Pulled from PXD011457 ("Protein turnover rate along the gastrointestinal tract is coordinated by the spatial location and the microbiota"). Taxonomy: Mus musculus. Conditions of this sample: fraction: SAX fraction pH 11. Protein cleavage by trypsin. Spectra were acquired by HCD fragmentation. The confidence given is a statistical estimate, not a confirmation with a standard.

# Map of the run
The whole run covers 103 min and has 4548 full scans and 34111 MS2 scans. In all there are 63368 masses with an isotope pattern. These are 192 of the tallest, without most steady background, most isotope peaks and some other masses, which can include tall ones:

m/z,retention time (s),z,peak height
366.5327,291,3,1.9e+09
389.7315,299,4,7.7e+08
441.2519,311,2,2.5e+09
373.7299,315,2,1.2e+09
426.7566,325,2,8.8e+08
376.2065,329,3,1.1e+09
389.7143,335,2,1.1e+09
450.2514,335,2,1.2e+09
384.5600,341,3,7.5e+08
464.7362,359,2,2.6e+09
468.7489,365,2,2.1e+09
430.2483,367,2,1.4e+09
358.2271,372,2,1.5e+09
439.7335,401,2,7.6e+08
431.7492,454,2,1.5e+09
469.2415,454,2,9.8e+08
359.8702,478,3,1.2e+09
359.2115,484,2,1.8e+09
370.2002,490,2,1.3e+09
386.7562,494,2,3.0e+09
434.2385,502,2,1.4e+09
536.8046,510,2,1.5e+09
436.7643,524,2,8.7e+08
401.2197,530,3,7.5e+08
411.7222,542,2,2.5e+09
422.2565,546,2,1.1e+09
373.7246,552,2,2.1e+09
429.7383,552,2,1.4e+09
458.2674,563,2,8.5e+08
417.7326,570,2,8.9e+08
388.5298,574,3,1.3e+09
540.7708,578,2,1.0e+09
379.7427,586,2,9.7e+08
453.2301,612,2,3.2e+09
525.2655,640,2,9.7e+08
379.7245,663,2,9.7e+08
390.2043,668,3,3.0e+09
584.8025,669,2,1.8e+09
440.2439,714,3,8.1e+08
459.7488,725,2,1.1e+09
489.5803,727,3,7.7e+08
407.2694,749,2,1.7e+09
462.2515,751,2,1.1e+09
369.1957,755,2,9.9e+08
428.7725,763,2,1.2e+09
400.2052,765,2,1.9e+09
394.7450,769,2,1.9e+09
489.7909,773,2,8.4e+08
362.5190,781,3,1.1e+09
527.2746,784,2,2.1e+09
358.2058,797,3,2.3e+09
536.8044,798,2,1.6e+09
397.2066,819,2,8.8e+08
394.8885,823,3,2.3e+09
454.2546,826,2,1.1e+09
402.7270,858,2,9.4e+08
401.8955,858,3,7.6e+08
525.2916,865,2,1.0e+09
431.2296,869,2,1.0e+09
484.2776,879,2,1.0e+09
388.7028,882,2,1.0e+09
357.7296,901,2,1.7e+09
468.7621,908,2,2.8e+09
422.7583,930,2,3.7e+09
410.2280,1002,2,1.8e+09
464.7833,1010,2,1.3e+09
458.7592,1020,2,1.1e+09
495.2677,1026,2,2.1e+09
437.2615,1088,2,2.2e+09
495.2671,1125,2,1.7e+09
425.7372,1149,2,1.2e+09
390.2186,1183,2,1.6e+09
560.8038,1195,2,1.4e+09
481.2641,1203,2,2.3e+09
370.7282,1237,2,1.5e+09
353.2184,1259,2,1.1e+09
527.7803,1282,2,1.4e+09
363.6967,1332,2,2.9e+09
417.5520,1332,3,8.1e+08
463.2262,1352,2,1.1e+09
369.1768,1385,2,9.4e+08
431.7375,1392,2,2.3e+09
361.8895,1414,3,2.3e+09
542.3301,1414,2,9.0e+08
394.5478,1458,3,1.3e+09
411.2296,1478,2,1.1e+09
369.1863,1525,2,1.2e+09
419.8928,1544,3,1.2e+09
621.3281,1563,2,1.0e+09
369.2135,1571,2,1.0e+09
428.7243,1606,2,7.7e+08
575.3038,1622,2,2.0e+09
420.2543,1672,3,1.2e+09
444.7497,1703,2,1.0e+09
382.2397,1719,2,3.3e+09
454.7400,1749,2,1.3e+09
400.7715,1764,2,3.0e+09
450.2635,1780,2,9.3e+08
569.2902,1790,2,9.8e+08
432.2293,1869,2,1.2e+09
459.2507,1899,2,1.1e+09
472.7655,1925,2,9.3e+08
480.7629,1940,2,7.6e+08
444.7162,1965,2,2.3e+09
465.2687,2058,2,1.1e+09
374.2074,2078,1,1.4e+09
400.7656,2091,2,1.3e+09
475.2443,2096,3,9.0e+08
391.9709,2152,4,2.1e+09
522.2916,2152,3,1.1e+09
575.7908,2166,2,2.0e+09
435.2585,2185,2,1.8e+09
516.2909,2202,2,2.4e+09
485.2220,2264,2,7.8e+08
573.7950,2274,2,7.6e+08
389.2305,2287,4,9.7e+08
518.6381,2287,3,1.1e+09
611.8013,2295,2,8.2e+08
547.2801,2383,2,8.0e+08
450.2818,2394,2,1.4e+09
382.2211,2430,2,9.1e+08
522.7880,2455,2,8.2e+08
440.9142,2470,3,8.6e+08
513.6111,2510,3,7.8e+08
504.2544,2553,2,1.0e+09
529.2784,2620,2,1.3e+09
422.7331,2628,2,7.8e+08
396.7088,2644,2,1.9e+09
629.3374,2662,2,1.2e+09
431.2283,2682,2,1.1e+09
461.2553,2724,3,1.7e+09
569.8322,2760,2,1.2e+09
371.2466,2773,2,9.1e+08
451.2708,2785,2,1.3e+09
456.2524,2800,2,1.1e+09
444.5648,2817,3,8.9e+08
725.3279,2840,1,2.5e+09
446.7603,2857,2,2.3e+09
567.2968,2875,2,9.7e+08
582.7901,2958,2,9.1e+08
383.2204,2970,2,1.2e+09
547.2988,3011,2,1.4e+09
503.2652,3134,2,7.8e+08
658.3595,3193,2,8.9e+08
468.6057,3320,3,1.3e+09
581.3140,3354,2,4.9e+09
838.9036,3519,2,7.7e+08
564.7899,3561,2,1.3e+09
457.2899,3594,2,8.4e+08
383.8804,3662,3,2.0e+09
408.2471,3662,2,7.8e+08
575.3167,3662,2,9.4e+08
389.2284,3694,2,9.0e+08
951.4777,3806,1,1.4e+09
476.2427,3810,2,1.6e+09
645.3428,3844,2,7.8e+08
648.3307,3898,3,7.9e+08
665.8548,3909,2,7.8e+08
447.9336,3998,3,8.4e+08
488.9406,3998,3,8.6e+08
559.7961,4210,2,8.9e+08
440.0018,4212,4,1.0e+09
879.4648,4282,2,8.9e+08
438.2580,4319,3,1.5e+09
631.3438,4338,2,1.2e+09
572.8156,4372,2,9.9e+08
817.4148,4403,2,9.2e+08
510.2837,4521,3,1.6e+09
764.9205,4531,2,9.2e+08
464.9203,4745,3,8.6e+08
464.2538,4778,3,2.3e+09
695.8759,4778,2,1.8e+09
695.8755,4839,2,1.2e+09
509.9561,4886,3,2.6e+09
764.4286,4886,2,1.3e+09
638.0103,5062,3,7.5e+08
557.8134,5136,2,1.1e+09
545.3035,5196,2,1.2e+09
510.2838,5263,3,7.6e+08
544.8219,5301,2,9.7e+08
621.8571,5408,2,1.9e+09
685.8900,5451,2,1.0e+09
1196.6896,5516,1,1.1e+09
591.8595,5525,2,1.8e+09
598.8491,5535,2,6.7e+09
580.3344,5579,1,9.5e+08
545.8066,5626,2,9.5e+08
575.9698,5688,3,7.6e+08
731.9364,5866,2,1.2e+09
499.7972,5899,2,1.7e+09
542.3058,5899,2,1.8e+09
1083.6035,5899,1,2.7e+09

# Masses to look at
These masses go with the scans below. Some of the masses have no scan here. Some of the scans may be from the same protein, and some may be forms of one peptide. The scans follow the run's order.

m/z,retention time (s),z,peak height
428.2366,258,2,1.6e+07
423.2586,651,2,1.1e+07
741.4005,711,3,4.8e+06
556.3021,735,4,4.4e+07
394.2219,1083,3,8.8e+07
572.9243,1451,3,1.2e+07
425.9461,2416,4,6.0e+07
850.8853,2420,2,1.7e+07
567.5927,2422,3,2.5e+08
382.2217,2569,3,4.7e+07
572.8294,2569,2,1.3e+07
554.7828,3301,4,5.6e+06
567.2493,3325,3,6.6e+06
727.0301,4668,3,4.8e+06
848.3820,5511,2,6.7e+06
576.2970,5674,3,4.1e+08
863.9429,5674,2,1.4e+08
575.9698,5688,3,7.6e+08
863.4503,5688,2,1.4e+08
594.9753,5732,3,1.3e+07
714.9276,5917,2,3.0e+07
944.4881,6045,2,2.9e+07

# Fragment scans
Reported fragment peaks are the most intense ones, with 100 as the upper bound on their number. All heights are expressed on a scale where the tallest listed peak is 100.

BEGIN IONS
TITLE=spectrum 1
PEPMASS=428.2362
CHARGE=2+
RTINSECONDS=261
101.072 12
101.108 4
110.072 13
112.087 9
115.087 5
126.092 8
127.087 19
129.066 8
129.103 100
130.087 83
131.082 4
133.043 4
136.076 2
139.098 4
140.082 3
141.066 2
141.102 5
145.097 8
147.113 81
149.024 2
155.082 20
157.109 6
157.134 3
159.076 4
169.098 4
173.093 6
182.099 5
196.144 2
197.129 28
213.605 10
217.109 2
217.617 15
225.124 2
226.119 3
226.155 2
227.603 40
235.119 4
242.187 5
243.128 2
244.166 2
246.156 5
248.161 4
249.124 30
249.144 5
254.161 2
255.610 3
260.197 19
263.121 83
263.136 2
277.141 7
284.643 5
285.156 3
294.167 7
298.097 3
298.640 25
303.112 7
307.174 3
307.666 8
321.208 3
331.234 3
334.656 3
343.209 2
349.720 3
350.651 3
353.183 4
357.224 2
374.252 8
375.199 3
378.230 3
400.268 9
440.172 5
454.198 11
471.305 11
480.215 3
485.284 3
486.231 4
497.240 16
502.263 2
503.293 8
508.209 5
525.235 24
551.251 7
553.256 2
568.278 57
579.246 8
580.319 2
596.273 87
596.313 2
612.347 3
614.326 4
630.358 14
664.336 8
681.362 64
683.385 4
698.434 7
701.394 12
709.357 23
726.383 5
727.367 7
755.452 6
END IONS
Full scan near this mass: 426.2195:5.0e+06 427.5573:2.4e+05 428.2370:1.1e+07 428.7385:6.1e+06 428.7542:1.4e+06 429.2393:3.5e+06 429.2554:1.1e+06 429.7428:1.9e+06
Peptide call: RHC[Carbamidomethyl]AALK, 99%
Peak labels:
101.11  K immonium
110.07  H immonium
112.09  R-NH3 immonium
129.10  y1-H2O
130.09  y1-NH3
133.04  C(cam) immonium
147.11  y1
242.19  y2-H2O
260.20  y2
263.12  b4 2+
277.14  b2-NH3
294.17  b2
298.64  b5 2+
303.11  internal C[Carbamidomethyl]AA
331.23  y3
440.17  internal HC[Carbamidomethyl]AA
454.20  b3
497.24  a4
508.21  b4-NH3
525.24  b4
568.28  a5
579.25  b5-NH3
596.27  b5
681.36  a6
709.36  b6

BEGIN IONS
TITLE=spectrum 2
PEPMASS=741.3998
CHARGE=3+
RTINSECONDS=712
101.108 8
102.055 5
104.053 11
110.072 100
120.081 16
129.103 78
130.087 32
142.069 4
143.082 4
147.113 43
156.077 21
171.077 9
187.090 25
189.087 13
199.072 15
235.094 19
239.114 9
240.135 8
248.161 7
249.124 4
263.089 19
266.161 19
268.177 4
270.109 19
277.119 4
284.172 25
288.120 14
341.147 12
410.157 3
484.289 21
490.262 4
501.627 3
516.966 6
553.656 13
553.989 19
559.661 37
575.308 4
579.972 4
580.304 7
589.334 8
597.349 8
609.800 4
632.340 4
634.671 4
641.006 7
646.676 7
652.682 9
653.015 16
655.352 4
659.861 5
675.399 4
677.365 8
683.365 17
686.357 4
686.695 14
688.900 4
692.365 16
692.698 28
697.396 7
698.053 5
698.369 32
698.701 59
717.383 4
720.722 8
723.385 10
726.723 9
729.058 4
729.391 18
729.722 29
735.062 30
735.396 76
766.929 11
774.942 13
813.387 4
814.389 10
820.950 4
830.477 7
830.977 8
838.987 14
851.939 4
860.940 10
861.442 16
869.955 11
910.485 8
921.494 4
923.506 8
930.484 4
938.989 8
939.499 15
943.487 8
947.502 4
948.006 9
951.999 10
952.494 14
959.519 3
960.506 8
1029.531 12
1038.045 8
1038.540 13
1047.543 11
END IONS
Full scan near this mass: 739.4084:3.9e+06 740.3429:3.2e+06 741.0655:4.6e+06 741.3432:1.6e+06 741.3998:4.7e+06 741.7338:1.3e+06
Peptide call: ESAAADKRPTVRPRSDVTHK with an M+1 precursor, 90%
Peak labels:
101.11  K immonium
102.06  a1
110.07  H immonium
129.10  y1-H2O
130.09  y1-NH3
147.11  y1
189.09  a2
199.07  b2-H2O
266.16  y2-H2O
270.11  b3-H2O
284.17  y2
288.12  b3
341.15  b4-H2O
484.29  y4
589.33  y10-NH3 2+
686.36  y6
698.05  y19 3+
735.06  prec-H2O 3+
735.40  prec-NH3 3+
774.94  y13 2+
830.48  y14-NH3 2+
830.98  y14-NH3 2+ 13C
838.99  y14 2+
860.94  b16-NH3 2+
861.44  b16-NH3 2+ 13C
910.49  b17-NH3 2+
921.49  y8-H2O
923.51  y16-NH3 2+
939.50  y8
960.51  b18-H2O 2+
1029.53  b19-NH3 2+
1038.05  b19 2+
1038.54  b19 2+ 13C

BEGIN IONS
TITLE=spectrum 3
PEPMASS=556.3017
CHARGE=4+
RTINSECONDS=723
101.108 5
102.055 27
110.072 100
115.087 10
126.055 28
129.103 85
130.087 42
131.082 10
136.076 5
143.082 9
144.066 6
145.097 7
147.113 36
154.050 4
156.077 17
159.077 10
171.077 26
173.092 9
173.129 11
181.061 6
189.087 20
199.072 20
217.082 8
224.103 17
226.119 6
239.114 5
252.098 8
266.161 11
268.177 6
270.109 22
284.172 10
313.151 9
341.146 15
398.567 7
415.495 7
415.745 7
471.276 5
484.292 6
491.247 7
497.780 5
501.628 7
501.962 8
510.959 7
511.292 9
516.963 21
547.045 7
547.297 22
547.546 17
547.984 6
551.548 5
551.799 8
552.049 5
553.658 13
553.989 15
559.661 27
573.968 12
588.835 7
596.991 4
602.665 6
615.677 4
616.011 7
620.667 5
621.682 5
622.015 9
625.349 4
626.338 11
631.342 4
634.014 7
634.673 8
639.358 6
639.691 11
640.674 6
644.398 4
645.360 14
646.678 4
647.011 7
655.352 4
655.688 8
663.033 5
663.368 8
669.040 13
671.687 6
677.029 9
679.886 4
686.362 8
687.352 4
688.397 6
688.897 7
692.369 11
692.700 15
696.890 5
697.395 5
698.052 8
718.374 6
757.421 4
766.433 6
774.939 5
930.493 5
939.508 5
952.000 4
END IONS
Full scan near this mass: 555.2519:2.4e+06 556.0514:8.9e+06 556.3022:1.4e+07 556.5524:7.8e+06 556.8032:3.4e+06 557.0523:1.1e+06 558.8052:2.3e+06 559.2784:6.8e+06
Peptide call: ESAAADKRPTVRPRSDVTHK with an M+1 precursor, 99%
Peak labels:
101.11  K immonium
102.06  a1
110.07  H immonium
115.09  internal AA-CO
129.10  y1-H2O
130.09  y1-NH3
131.08  internal SA-CO
143.08  internal AA
147.11  y1
159.08  internal SA
189.09  a2
199.07  b2-H2O
217.08  b2
239.11  internal TH
266.16  y2-H2O
270.11  b3-H2O
284.17  y2
341.15  b4-H2O
484.29  y4
516.96  y13 3+
551.55  prec-H2O 4+
551.80  prec-NH3 4+
552.05  prec-NH3 4+ 13C
559.66  y14 3+
588.84  y10-H2O 2+
621.68  y16 3+
622.02  y16 3+ 13C
639.36  y11-H2O 2+
645.36  y17 3+
646.68  b18 3+
647.01  b18 3+ 13C
669.04  y18 3+
692.37  b19 3+
692.70  b19 3+ 13C
696.89  y12 2+
697.40  y12 2+ 13C
698.05  y19 3+
766.43  y13-NH3 2+
774.94  y13 2+
939.51  y8

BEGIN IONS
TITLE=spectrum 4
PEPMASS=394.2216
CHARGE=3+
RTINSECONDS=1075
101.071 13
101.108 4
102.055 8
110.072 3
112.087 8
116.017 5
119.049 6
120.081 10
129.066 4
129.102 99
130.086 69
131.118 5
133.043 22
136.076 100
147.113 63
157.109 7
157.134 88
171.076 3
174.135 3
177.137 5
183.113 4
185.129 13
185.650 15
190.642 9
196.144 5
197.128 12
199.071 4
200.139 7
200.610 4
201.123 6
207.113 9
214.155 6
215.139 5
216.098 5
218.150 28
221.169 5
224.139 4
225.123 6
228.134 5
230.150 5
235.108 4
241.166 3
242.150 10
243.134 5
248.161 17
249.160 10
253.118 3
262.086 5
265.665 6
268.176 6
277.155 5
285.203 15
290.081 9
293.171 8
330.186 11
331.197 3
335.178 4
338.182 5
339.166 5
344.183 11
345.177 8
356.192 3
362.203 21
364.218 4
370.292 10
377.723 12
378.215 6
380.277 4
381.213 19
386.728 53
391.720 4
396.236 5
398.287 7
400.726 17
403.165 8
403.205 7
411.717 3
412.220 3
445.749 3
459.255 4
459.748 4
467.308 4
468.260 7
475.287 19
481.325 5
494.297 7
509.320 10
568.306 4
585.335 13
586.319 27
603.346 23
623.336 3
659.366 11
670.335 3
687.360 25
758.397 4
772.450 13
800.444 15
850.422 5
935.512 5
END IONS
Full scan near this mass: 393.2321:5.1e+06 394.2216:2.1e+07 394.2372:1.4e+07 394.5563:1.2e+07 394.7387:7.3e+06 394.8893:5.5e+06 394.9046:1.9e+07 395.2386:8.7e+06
Peptide call: RKIC[Carbamidomethyl]ELYAK, 65% / RKLC[Carbamidomethyl]ELYAK, 35%
The I/L forms fit the peaks equally well.
Peak labels (top candidate):
101.11  K immonium
102.06  E immonium
112.09  R-NH3 immonium
129.10  y1-H2O
130.09  y1-NH3
133.04  C(cam) immonium
136.08  Y immonium
147.11  y1
190.64  b3-H2O 2+
200.14  y2-H2O
201.12  y2-NH3
218.15  y2
268.18  b2-NH3
285.20  b2
335.18  b5-H2O 2+
344.18  b5 2+
370.29  a3
380.28  b3-H2O
381.21  y3
391.72  b6-H2O 2+
398.29  b3
400.73  b6 2+
403.17  internal IC[Carbamidomethyl]E
494.30  y4
623.34  y5
659.37  a5
670.34  b5-NH3
687.36  b5
772.45  a6
800.44  b6

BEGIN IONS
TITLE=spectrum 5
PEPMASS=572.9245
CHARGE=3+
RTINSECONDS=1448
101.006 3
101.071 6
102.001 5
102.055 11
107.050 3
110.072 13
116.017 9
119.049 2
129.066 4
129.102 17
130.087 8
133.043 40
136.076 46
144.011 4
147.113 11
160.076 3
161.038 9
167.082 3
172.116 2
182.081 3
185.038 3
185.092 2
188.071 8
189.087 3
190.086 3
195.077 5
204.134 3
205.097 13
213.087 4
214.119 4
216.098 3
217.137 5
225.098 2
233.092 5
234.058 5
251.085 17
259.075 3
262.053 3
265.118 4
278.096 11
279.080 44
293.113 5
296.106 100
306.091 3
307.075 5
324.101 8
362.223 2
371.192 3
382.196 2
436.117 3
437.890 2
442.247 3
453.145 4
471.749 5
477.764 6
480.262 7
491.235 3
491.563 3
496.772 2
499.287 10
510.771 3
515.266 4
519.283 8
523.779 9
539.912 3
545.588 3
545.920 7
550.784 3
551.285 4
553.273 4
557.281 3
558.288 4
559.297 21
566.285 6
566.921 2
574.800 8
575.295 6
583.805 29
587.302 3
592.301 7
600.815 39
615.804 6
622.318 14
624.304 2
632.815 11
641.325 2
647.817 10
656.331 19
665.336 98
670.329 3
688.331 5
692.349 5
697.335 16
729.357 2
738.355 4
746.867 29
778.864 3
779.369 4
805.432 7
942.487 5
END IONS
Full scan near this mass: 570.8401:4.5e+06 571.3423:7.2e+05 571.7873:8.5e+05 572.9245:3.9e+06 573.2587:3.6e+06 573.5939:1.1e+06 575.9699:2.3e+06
Peptide call: C[Carbamidomethyl]YEM[Oxidation]ASHLRRSQY, 99%
Peak labels:
101.07  Q immonium
102.06  E immonium
110.07  H immonium
133.04  a1
136.08  Y immonium
182.08  y1
293.11  y2-NH3
296.11  a2
306.09  b2-H2O
324.10  b2
453.15  b3
471.75  y7-NH3 2+
480.26  y7 2+
515.27  y8-NH3 2+
523.78  y8 2+
550.78  y9-NH3 2+
551.29  y9-NH3 2+ 13C
553.27  y4
559.30  y9 2+
566.92  prec-H2O 3+
600.82  y10-CH4SO 2+
624.30  y10-NH3 2+
632.82  y10 2+
665.34  y11-CH4SO 2+
688.33  y11-H2O 2+
692.35  y5-NH3
697.34  y11 2+
746.87  y12-CH4SO 2+
778.86  y12 2+
779.37  y12 2+ 13C
805.43  y6-NH3
942.49  y7-NH3

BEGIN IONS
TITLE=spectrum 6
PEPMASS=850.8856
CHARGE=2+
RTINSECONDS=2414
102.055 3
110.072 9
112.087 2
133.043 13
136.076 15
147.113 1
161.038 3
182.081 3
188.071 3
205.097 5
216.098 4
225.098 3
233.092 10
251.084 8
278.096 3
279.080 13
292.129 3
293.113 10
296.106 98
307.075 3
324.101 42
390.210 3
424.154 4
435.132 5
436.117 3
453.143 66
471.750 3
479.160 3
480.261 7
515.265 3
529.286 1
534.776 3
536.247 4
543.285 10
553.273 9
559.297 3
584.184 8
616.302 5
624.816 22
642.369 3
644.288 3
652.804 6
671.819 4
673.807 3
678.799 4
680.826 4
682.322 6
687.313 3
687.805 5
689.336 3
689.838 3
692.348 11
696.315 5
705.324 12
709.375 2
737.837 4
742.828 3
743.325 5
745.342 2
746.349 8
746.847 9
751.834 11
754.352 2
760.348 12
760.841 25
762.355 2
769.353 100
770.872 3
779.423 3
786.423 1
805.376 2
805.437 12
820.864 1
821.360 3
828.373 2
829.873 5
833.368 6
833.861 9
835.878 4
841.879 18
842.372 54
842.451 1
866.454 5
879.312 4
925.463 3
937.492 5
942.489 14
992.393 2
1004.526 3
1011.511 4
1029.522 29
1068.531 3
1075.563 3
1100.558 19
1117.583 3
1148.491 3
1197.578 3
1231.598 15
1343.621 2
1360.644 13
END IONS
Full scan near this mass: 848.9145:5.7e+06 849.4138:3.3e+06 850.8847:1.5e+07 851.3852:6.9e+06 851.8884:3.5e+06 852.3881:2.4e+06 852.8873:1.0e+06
Relative to scan 5, this peptide measures about 16.00 Da lighter. Shared peaks include that scan's b2, b3, y1, y4, y7 2+ and y9 2+. Shifted by that mass, divided by the ion's charge: that scan's y10 2+ to 624.82, y11 2+ to 689.34, y12 2+ to 770.87.
Peptide call: C[Carbamidomethyl]YEMASHLRRSQY, 99%
Peak labels:
102.06  E immonium
110.07  H immonium
112.09  R-NH3 immonium
133.04  a1
136.08  Y immonium
182.08  y1
216.10  internal SQ
225.10  internal SH
292.13  y2-H2O
293.11  y2-NH3
296.11  a2
324.10  b2
424.15  internal YEM
435.13  b3-H2O
453.14  b3
471.75  y7-NH3 2+
480.26  y7 2+
515.27  y8-NH3 2+
536.25  y4-NH3
553.27  y4
559.30  y9 2+
584.18  b4
616.30  y10-NH3 2+
624.82  y10 2+
644.29  b10-NH3 2+
652.80  b10 2+
680.83  y11-NH3 2+
687.31  b11-H2O 2+
687.81  b11-NH3 2+
689.34  y11 2+
689.84  y11 2+ 13C
692.35  y5-NH3
696.32  b11 2+
709.38  y5
751.83  b12-NH3 2+
760.35  b12 2+
762.36  y12-NH3 2+
770.87  y12 2+
805.44  y6-NH3
841.88  prec-H2O 2+
842.37  prec-NH3 2+
879.31  b7
942.49  y7-NH3
992.39  b8
1029.52  y8-NH3
1100.56  y9-NH3
1117.58  y9
1148.49  b9
1231.60  y10-NH3
1360.64  y11-NH3

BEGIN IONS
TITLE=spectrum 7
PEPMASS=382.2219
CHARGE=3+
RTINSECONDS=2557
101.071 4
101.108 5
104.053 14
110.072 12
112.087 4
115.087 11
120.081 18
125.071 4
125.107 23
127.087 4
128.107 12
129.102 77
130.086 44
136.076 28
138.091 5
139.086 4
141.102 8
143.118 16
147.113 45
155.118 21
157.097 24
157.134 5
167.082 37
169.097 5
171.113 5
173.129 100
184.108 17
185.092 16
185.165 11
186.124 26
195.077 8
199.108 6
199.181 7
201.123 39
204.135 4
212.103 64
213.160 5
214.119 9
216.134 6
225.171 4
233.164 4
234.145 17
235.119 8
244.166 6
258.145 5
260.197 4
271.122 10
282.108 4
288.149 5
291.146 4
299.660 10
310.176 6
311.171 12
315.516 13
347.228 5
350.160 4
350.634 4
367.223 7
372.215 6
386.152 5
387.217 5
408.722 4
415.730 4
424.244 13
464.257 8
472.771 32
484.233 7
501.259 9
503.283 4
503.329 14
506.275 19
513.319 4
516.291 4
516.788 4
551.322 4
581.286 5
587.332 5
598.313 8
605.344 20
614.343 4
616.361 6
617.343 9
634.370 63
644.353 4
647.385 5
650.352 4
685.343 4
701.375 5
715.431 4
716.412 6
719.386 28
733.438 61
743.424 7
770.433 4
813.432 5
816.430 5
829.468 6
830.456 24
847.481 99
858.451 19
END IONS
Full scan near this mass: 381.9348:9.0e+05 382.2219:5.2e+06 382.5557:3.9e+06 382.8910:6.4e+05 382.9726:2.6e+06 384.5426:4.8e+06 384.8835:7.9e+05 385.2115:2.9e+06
Peptide call: LSPNVMRISK, 99%
Peak labels:
101.11  K immonium
104.05  M immonium
112.09  R-NH3 immonium
129.10  y1-H2O
130.09  y1-NH3
147.11  y1
157.10  internal SP-CO
167.08  internal SP-H2O
173.13  a2
184.11  internal PN-CO
185.09  internal SP
186.12  internal NV-CO
201.12  b2
212.10  internal PN
214.12  internal NV
216.13  y2-H2O
234.15  y2
288.15  internal MR
311.17  internal PNV
315.52  y8 3+
347.23  y3
367.22  y6 2+
387.22  internal VMR
415.73  y7-NH3 2+
424.24  y7 2+
464.26  y8-NH3 2+
472.77  y8 2+
501.26  internal NVMR
503.33  y4
516.29  y9 2+
516.79  y9 2+ 13C
598.31  internal PNVMR
616.36  y5-H2O
617.34  y5-NH3
634.37  y5
715.43  y6-H2O
716.41  y6-NH3
733.44  y6
829.47  y7-H2O
830.46  y7-NH3
847.48  y7

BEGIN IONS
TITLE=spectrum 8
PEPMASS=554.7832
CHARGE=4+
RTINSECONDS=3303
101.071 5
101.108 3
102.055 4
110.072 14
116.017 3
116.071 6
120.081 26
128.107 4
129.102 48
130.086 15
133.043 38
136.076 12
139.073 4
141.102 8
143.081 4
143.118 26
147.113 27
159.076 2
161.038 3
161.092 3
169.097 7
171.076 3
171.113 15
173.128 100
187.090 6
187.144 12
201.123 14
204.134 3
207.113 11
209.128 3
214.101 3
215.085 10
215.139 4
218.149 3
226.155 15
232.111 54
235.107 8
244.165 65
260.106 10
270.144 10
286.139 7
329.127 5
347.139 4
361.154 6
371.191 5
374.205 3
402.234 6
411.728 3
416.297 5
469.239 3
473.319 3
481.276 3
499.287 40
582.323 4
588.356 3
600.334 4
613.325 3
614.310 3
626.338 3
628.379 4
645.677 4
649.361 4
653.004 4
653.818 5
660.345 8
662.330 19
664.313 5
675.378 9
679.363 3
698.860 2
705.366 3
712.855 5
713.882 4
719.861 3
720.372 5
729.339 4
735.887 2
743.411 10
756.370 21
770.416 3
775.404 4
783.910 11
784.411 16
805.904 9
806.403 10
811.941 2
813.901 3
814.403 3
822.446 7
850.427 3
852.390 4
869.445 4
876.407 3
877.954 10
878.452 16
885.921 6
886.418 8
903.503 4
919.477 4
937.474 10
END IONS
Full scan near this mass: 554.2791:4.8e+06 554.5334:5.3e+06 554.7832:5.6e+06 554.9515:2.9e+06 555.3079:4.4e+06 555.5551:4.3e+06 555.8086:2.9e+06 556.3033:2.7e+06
Peptide call: SLC[Carbamidomethyl]VSTPGHRTDLFQRDPK with an M+2 precursor, 99%
Peak labels:
101.07  Q immonium
101.11  K immonium
110.07  H immonium
120.08  F immonium
129.10  y1-H2O
130.09  y1-NH3
133.04  C(cam) immonium
147.11  y1
173.13  a2
201.12  b2
226.16  y2-H2O
244.17  y2
286.14  internal STP
329.13  internal C[Carbamidomethyl]VS-H2O
347.14  internal C[Carbamidomethyl]VS
361.15  b3
664.31  internal PGHRTD
712.86  b13 2+
775.40  y13-NH3 2+
783.91  y13 2+
784.41  y13 2+ 13C
877.95  y15 2+
878.45  y15 2+ 13C
903.50  y7

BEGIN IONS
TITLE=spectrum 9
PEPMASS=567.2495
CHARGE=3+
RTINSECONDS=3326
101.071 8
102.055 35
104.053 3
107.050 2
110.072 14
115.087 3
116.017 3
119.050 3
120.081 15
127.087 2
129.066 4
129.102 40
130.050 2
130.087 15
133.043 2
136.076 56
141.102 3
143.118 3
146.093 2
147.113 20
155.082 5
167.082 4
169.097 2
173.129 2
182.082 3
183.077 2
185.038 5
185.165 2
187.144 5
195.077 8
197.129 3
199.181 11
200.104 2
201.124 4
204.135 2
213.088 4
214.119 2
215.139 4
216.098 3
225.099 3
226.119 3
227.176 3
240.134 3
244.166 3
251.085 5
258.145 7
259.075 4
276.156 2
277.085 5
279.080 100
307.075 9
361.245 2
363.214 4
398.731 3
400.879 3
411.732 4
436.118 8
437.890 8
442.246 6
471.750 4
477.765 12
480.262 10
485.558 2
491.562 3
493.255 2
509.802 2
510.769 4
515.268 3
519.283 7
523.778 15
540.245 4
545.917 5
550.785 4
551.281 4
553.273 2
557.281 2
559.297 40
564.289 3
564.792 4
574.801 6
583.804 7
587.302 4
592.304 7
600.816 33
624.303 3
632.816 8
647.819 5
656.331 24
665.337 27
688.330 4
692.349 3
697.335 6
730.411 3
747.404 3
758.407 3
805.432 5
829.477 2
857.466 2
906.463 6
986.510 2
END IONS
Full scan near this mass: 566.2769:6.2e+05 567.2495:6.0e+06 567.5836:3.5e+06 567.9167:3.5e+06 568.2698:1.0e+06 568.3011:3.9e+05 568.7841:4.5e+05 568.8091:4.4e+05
Relative to scan 5, this peptide measures about 17.02 Da lighter. The peaks in common include that scan's y1, y4, y7 2+, y8 2+, y9 2+, y10 2+ and y11 2+. Shifted by that mass: scan 5's b2 to 307.08, b3 to 436.12.
Peptide call: C[Pyro-carbamidomethyl]YEM[Oxidation]ASHLRRSQY, 75%
Peak labels:
101.07  Q immonium
102.06  E immonium
104.05  M immonium
110.07  H immonium
116.02  a1
136.08  Y immonium
182.08  y1
279.08  a2
307.08  b2
411.73  y6 2+
436.12  b3
471.75  y7-NH3 2+
480.26  y7 2+
515.27  y8-NH3 2+
523.78  y8 2+
545.92  prec-CH4SO 3+
550.79  y9-NH3 2+
553.27  y4
559.30  y9 2+
600.82  y10-CH4SO 2+
624.30  y10-NH3 2+
632.82  y10 2+
665.34  y11-CH4SO 2+
688.33  y11-H2O 2+
692.35  y5-NH3
697.34  y11 2+
805.43  y6-NH3

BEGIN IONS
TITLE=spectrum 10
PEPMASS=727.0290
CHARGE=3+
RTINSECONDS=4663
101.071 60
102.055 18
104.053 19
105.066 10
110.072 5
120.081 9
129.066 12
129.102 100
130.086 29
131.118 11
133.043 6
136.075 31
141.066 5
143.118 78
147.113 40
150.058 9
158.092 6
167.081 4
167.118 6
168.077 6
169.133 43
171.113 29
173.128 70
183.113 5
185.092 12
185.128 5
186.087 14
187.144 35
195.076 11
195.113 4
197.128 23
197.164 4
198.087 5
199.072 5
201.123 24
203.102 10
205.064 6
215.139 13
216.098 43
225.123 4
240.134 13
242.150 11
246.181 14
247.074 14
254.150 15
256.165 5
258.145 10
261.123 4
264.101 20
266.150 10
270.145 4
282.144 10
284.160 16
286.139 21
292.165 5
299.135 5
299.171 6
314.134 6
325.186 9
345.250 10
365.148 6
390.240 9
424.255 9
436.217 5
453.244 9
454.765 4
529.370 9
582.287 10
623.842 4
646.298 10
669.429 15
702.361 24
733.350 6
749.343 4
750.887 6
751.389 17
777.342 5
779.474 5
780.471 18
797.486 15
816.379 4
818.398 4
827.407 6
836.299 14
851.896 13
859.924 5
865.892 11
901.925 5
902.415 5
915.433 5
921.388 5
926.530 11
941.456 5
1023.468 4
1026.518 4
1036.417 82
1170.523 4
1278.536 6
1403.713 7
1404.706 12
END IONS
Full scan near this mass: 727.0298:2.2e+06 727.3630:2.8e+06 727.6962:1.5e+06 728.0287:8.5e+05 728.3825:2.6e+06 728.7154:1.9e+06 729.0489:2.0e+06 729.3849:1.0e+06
Peptide call: KGIGKENPYSSLEPVSQTNM, 90%
Peak labels:
101.07  Q immonium
102.06  E immonium
104.05  M immonium
136.08  Y immonium
150.06  y1
247.07  y2-NH3
264.10  y2
365.15  y3
702.36  b13 2+
750.89  b14 2+
1403.71  b13

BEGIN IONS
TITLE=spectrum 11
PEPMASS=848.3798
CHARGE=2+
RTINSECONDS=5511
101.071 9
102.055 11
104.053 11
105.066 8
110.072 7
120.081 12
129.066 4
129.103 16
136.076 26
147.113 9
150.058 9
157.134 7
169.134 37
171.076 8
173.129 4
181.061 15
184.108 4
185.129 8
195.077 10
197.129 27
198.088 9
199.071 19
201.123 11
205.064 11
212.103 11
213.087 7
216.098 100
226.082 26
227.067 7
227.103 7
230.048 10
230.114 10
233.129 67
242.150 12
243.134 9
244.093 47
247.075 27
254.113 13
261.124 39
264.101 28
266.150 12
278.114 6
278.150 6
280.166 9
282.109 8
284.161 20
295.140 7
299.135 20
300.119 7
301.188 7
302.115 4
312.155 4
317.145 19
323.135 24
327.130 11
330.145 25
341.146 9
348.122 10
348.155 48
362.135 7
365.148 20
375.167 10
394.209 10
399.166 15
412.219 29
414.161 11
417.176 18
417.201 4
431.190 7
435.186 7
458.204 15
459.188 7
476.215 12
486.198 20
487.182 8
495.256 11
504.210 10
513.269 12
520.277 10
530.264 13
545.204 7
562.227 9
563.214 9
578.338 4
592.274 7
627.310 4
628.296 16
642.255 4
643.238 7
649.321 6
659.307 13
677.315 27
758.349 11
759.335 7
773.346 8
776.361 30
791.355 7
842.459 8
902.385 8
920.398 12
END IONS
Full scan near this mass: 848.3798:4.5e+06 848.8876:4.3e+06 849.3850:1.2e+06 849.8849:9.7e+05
Against scan 10, this peptide measures about 483.32 Da lighter. Recurring here: that scan's y1, y2 and y3. Moved by the same mass: scan 10's b13 to 920.40 (b8 here).
Peptide call: ENPYSSLEPVSQTNM, 99%
Peak labels:
101.07  Q immonium
102.06  a1
104.05  M immonium
136.08  Y immonium
150.06  y1
216.10  a2
226.08  b2-H2O
227.07  b2-NH3
244.09  b2
247.08  y2-NH3
264.10  y2
266.15  internal PVS-H2O
284.16  internal PVS
299.14  internal SQT-H2O
317.15  internal SQT
323.14  b3-H2O
330.15  internal PYS-H2O
341.15  b3
348.12  y3-NH3
348.16  internal PYS
365.15  y3
375.17  internal NPY
412.22  internal PVSQ
417.20  internal SSLE
431.19  internal SQTN
435.19  internal PYSS
476.22  a4
486.20  b4-H2O
487.18  b4-NH3
504.21  b4
513.27  internal PVSQT
562.23  y5-H2O
563.21  y5-NH3
627.31  internal PVSQTN
677.32  internal PYSSLE
758.35  y7-H2O
759.34  y7-NH3
773.35  b7-H2O
776.36  y7
791.36  b7
902.39  b8-H2O
920.40  b8

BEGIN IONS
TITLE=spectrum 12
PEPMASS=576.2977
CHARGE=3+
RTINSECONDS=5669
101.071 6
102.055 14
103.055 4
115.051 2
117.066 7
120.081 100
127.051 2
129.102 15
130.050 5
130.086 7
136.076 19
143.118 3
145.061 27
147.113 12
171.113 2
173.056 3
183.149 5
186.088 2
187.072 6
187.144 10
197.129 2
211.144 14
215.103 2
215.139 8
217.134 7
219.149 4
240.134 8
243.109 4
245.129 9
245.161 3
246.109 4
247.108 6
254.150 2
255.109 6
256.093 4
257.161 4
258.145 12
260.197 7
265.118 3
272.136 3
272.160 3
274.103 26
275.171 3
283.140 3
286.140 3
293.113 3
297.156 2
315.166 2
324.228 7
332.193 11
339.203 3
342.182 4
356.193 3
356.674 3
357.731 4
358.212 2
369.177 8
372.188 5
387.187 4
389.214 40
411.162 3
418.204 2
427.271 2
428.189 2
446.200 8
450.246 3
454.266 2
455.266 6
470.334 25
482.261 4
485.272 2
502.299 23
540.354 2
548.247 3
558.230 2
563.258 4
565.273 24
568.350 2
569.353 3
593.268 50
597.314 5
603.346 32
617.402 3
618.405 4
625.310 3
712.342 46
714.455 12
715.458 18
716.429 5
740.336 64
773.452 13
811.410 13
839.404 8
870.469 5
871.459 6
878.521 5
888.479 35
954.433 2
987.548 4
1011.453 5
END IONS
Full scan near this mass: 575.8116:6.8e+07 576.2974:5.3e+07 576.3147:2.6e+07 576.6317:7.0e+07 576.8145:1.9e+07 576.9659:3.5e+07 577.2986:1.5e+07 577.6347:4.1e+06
Peptide call: DRSSFFVN[Deamidated]GLTLGGQK, 99%
Peak labels:
101.07  Q immonium
115.05  internal GG
120.08  F immonium
129.10  y1-H2O
130.09  y1-NH3
143.12  internal GL-CO
145.06  internal N[Deamidated]G-CO
147.11  y1
171.11  internal GL
173.06  internal N[Deamidated]G
186.09  internal GQ
187.14  internal LT-CO
197.13  internal LT-H2O
215.10  internal VN[Deamidated]
215.14  internal LT
243.11  internal GGQ
254.15  internal GLT-H2O
255.11  b2-NH3
257.16  y2-H2O
258.15  y2-NH3
272.14  b2
272.16  internal GLT
275.17  y2
286.14  internal N[Deamidated]GL
315.17  y3-NH3
332.19  y3
356.19  internal LGGQ
372.19  y4-NH3
387.19  internal N[Deamidated]GLT
389.21  y4
418.20  a4
428.19  b4-H2O
446.20  b4
485.27  y5-NH3
502.30  y5
565.27  a5
593.27  b5
603.35  y6
712.34  a6
716.43  y7
740.34  b6
773.45  y8
811.41  a7
839.40  b7
870.47  y9-H2O
871.46  y9-NH3
888.48  y9
954.43  b8
987.55  y10
1011.45  b9

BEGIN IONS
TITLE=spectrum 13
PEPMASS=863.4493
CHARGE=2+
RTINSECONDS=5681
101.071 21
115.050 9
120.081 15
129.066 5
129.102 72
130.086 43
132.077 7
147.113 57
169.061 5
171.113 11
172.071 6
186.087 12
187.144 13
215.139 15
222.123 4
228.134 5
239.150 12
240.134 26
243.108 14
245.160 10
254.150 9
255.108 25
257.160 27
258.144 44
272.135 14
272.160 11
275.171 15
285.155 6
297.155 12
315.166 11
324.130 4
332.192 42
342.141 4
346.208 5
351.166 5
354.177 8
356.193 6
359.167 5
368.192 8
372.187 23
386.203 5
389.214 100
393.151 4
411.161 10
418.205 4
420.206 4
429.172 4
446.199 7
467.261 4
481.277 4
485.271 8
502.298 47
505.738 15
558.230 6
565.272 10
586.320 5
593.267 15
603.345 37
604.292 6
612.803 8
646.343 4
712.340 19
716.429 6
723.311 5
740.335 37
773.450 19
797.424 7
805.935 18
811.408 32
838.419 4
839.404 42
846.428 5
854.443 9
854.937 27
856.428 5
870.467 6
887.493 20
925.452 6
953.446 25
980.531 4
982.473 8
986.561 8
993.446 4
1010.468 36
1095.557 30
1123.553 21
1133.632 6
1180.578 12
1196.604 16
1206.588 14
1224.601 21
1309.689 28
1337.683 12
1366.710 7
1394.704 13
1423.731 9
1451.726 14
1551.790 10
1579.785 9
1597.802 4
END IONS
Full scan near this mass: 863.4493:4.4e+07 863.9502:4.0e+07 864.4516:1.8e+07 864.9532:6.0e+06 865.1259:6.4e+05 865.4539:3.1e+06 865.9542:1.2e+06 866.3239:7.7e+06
Compared with scan 12, the neutral mass is about 0.99 Da lighter. Shared peaks include that scan's y1, y2, y3, y4, y5, y6, y7 and y8. Moved by the same mass: scan 12's b8 to 953.45, b9 to 1010.47, y9 to 887.49, y10 to 986.56.
Peptide call: DRSSFFVNGLTLGGQK, 99%
Peak labels:
101.07  Q immonium
115.05  internal GG
120.08  F immonium
129.10  y1-H2O
130.09  y1-NH3
147.11  y1
171.11  internal GL
172.07  internal NG
186.09  internal GQ
187.14  internal LT-CO
215.14  internal LT
228.13  internal LGG
243.11  internal GGQ
254.15  internal GLT-H2O
255.11  b2-NH3
257.16  y2-H2O
258.14  y2-NH3
272.14  b2
272.16  internal GLT
275.17  y2
285.16  internal NGL
315.17  y3-NH3
332.19  y3
342.14  b3-NH3
356.19  internal LGGQ
359.17  b3
372.19  y4-NH3
386.20  internal NGLT
389.21  y4
418.21  a4
429.17  b4-NH3
446.20  b4
485.27  y5-NH3
502.30  y5
505.74  b9 2+
565.27  a5
586.32  y6-NH3
593.27  b5
603.35  y6
604.29  b11-NH3 2+
612.80  b11 2+
712.34  a6
716.43  y7
723.31  b6-NH3
740.34  b6
773.45  y8
797.42  y15-NH3 2+
805.94  y15 2+
811.41  a7
839.40  b7
854.44  prec-H2O 2+
854.94  prec-NH3 2+
870.47  y9-NH3
887.49  y9
925.45  a8
953.45  b8
982.47  a9
986.56  y10
993.45  b9-NH3
1010.47  b9
1095.56  a10
1123.55  b10
1133.63  y11
1196.60  a11
1206.59  b11-H2O
1224.60  b11
1309.69  a12
1337.68  b12
1366.71  a13
1394.70  b13
1423.73  a14
1451.73  b14
1551.79  a15
1579.79  b15

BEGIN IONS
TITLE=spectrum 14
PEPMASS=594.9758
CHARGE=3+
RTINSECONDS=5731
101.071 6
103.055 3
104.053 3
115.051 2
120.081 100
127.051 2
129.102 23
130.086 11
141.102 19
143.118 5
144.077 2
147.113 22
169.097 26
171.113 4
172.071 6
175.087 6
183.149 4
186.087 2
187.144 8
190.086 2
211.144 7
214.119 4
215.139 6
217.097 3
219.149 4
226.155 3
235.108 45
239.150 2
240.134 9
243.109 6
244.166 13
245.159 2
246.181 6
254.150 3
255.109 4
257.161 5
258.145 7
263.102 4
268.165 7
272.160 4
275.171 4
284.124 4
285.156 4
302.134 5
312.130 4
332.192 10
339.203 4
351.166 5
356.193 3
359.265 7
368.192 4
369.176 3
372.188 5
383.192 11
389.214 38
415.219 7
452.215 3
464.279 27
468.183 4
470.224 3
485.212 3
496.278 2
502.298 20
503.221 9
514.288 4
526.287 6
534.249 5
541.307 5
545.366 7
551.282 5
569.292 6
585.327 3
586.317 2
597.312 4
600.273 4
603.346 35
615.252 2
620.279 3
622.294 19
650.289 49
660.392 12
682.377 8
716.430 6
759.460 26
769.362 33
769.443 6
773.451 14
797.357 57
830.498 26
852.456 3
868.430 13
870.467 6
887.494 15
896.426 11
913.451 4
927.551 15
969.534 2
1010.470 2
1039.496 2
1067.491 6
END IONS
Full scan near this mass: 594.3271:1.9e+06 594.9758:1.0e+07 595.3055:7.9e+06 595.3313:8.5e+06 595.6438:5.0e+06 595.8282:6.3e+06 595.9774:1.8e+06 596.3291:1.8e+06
Relative to scan 13, the neutral mass is about 57.02 Da heavier. Recurring here: scan 13's y2, y3, y4, y5, y6, y7, y8 and y9. Shifted by that mass: that scan's b4 to 503.22, b5 to 650.29, b6 to 797.36, b7 to 896.43, b8 to 1010.47.
Peptide call: [Carbamidomethyl]-DRSSFFVNGLTLGGQK, 65%
Peak labels:
101.07  Q immonium
115.05  internal GG
120.08  F immonium
129.10  y1-H2O
130.09  y1-NH3
143.12  internal GL-CO
144.08  internal NG-CO
147.11  y1
171.11  internal GL
172.07  internal NG
186.09  internal GQ
187.14  internal LT-CO
214.12  internal VN
215.14  internal LT
217.10  internal SF-H2O
235.11  internal SF
243.11  b4-H2O 2+
254.15  internal GLT-H2O
257.16  y2-H2O
258.15  y2-NH3
272.16  internal GLT
275.17  y2
285.16  internal NGL
312.13  b2-NH3
332.19  y3
356.19  internal LGGQ
372.19  y4-NH3
389.21  y4
485.21  b4-H2O
502.30  y5
503.22  b4
534.25  b9 2+
586.32  y6-NH3
603.35  y6
622.29  a5
650.29  b5
716.43  y7
769.36  a6
773.45  y8
797.36  b6
868.43  a7
870.47  y9-NH3
887.49  y9
896.43  b7
969.53  y10-NH3
1010.47  b8
1039.50  a9
1067.49  b9

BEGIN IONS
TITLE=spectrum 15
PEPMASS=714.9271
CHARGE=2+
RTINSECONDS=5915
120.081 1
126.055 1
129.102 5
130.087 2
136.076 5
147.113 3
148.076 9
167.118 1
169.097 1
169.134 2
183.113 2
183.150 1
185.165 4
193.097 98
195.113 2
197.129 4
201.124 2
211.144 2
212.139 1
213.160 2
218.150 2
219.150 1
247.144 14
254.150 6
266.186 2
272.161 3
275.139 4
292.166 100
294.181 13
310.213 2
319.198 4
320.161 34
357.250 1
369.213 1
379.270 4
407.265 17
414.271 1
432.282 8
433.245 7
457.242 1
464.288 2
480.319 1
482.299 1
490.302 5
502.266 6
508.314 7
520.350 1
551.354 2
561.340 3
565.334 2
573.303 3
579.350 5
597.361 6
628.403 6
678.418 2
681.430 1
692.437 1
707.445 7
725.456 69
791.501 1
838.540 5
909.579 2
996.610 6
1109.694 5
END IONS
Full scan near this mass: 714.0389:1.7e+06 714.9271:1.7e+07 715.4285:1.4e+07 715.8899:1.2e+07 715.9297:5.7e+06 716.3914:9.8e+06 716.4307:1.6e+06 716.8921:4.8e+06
Peptide call: [Carbamidomethyl]-YVISAIPPVLTAK, 75%
Peak labels:
129.10  y1-H2O
130.09  y1-NH3
136.08  Y immonium
147.11  y1
167.12  internal PP-CO
169.13  internal PV-CO
183.15  internal IP-CO
185.17  internal VI-CO
193.10  a1
195.11  internal PP
197.13  internal PV
201.12  y2-NH3
211.14  internal IP
213.16  internal VI
218.15  y2
254.15  internal ISA-H2O
272.16  internal ISA
292.17  a2
294.18  internal PPV
310.21  internal PVL
319.20  y3
320.16  b2
369.21  internal SAIP
407.27  internal IPPV
414.27  y4-H2O
432.28  y4
433.25  b3
482.30  internal PVLTA
502.27  b4-H2O
508.31  internal PPVLT
573.30  b5-H2O
579.35  internal PPVLTA
628.40  y6
707.45  y7-H2O
725.46  y7
838.54  y8
909.58  y9
996.61  y10
1109.69  y11

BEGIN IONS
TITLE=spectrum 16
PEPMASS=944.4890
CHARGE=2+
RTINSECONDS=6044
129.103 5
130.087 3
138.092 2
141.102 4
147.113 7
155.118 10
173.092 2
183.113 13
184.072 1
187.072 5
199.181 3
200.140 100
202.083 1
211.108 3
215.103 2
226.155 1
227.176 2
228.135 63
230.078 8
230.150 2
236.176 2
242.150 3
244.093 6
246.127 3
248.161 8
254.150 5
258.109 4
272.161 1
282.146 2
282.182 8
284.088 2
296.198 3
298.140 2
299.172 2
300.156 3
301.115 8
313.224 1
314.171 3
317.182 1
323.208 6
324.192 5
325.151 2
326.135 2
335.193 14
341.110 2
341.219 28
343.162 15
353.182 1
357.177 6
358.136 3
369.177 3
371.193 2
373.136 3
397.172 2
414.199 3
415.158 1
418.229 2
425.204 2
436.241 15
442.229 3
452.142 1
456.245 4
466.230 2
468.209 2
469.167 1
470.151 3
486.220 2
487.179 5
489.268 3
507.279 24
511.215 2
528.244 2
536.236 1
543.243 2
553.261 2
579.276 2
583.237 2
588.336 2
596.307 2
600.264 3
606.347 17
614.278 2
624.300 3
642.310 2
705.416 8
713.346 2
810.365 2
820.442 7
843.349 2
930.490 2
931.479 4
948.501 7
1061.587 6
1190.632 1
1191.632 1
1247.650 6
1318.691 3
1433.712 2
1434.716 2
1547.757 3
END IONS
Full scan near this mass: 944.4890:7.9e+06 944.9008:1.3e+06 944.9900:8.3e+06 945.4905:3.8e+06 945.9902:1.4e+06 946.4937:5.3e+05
Peptide call: NLINDAGEIQDVVATSTK, 99%
Peak labels:
129.10  y1-H2O
130.09  y1-NH3
147.11  y1
173.09  internal AT
187.07  internal DA
199.18  internal LI-CO
200.14  a2
202.08  internal ND-CO
211.11  b2-NH3
215.10  internal DV
227.18  internal LI
228.14  b2
230.08  internal ND
230.15  y2-H2O
242.15  internal IQ
244.09  internal QD
248.16  y2
254.15  internal VAT-H2O
258.11  internal AGE
272.16  internal VAT
282.15  internal GEI-H2O
300.16  internal GEI
301.12  internal NDA
313.22  a3
314.17  internal DVV
317.18  y3-H2O
323.21  b3-H2O
324.19  b3-NH3
335.19  y3
341.22  b3
343.16  internal IND
353.18  internal EIQ-H2O
357.18  internal IQD
358.14  internal NDAG
371.19  internal EIQ
373.14  internal DAGE
414.20  internal INDA
418.23  y4-H2O
436.24  y4
442.23  internal QDVV
456.25  internal LIND
486.22  internal EIQD
489.27  y5-H2O
507.28  y5
553.26  b5-NH3
588.34  y6-H2O
606.35  y6
624.30  b6-NH3
705.42  y7
810.37  b8-NH3
820.44  y8
930.49  y9-H2O
931.48  y9-NH3
948.50  y9
1061.59  y10
1190.63  y11
1191.63  y11 13C
1247.65  y12
1318.69  y13
1433.71  y14
1434.72  b14-H2O
1547.76  y15

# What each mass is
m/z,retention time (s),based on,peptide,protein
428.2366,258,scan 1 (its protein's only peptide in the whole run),RHC[Carbamidomethyl]AALK,Mrps35 (rests on one peptide)
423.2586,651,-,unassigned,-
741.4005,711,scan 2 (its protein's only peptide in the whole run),ESAAADKRPTVRPRSDVTHK with an M+1 precursor,Ndufs3 (rests on one peptide)
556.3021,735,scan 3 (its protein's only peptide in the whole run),ESAAADKRPTVRPRSDVTHK with an M+1 precursor,Ndufs3 (rests on one peptide)
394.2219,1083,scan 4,RKIC[Carbamidomethyl]ELYAK (I or L uncertain),Maoa (or a close relative)
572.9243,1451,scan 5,C[Carbamidomethyl]YEM[Oxidation]ASHLRRSQY,Pfn1
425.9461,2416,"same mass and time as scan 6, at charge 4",C[Carbamidomethyl]YEMASHLRRSQY,Pfn1
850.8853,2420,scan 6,C[Carbamidomethyl]YEMASHLRRSQY,Pfn1
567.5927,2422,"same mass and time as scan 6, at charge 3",C[Carbamidomethyl]YEMASHLRRSQY,Pfn1
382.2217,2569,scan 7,LSPNVMRISK,Eci3
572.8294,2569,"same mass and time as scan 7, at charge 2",LSPNVMRISK,Eci3
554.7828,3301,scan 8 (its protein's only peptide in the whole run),SLC[Carbamidomethyl]VSTPGHRTDLFQRDPK with an M+2 precursor,Pigk (rests on one peptide)
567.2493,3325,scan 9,C[Pyro-carbamidomethyl]YEM[Oxidation]ASHLRRSQY (uncertain),"Pfn1, if the peptide is right"
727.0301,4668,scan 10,KGIGKENPYSSLEPVSQTNM,Slc15a1
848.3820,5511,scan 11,ENPYSSLEPVSQTNM,Slc15a1
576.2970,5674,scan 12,DRSSFFVN[Deamidated]GLTLGGQK,Pfn1
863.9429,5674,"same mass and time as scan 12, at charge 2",DRSSFFVN[Deamidated]GLTLGGQK,Pfn1
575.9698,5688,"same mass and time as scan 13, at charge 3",DRSSFFVNGLTLGGQK,Pfn1
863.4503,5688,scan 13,DRSSFFVNGLTLGGQK,Pfn1
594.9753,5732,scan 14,[Carbamidomethyl]-DRSSFFVNGLTLGGQK (uncertain),"Pfn1, if the peptide is right"
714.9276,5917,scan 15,[Carbamidomethyl]-YVISAIPPVLTAK (uncertain),"Maoa, if the peptide is right"
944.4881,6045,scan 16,NLINDAGEIQDVVATSTK,Eci3

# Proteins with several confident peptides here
- Scans 5, 6, 12 and 13: 2 peptides of Profilin-1 (Pfn1, P62962). These scans cover residues 55-70 and 128-140 of its 140 residues. Scans 9 and 14 may belong here too.
- Scans 7 and 16: 2 peptides of Enoyl-CoA delta isomerase 3, peroxisomal (Eci3, Q78JN3). These scans cover residues 126-143 and 261-270 of its 317 residues.
- Scans 10 and 11: 2 peptides of Solute carrier family 15 member 1 (Slc15a1, Q9JIP7). These scans cover residues 690-709 of its 709 residues.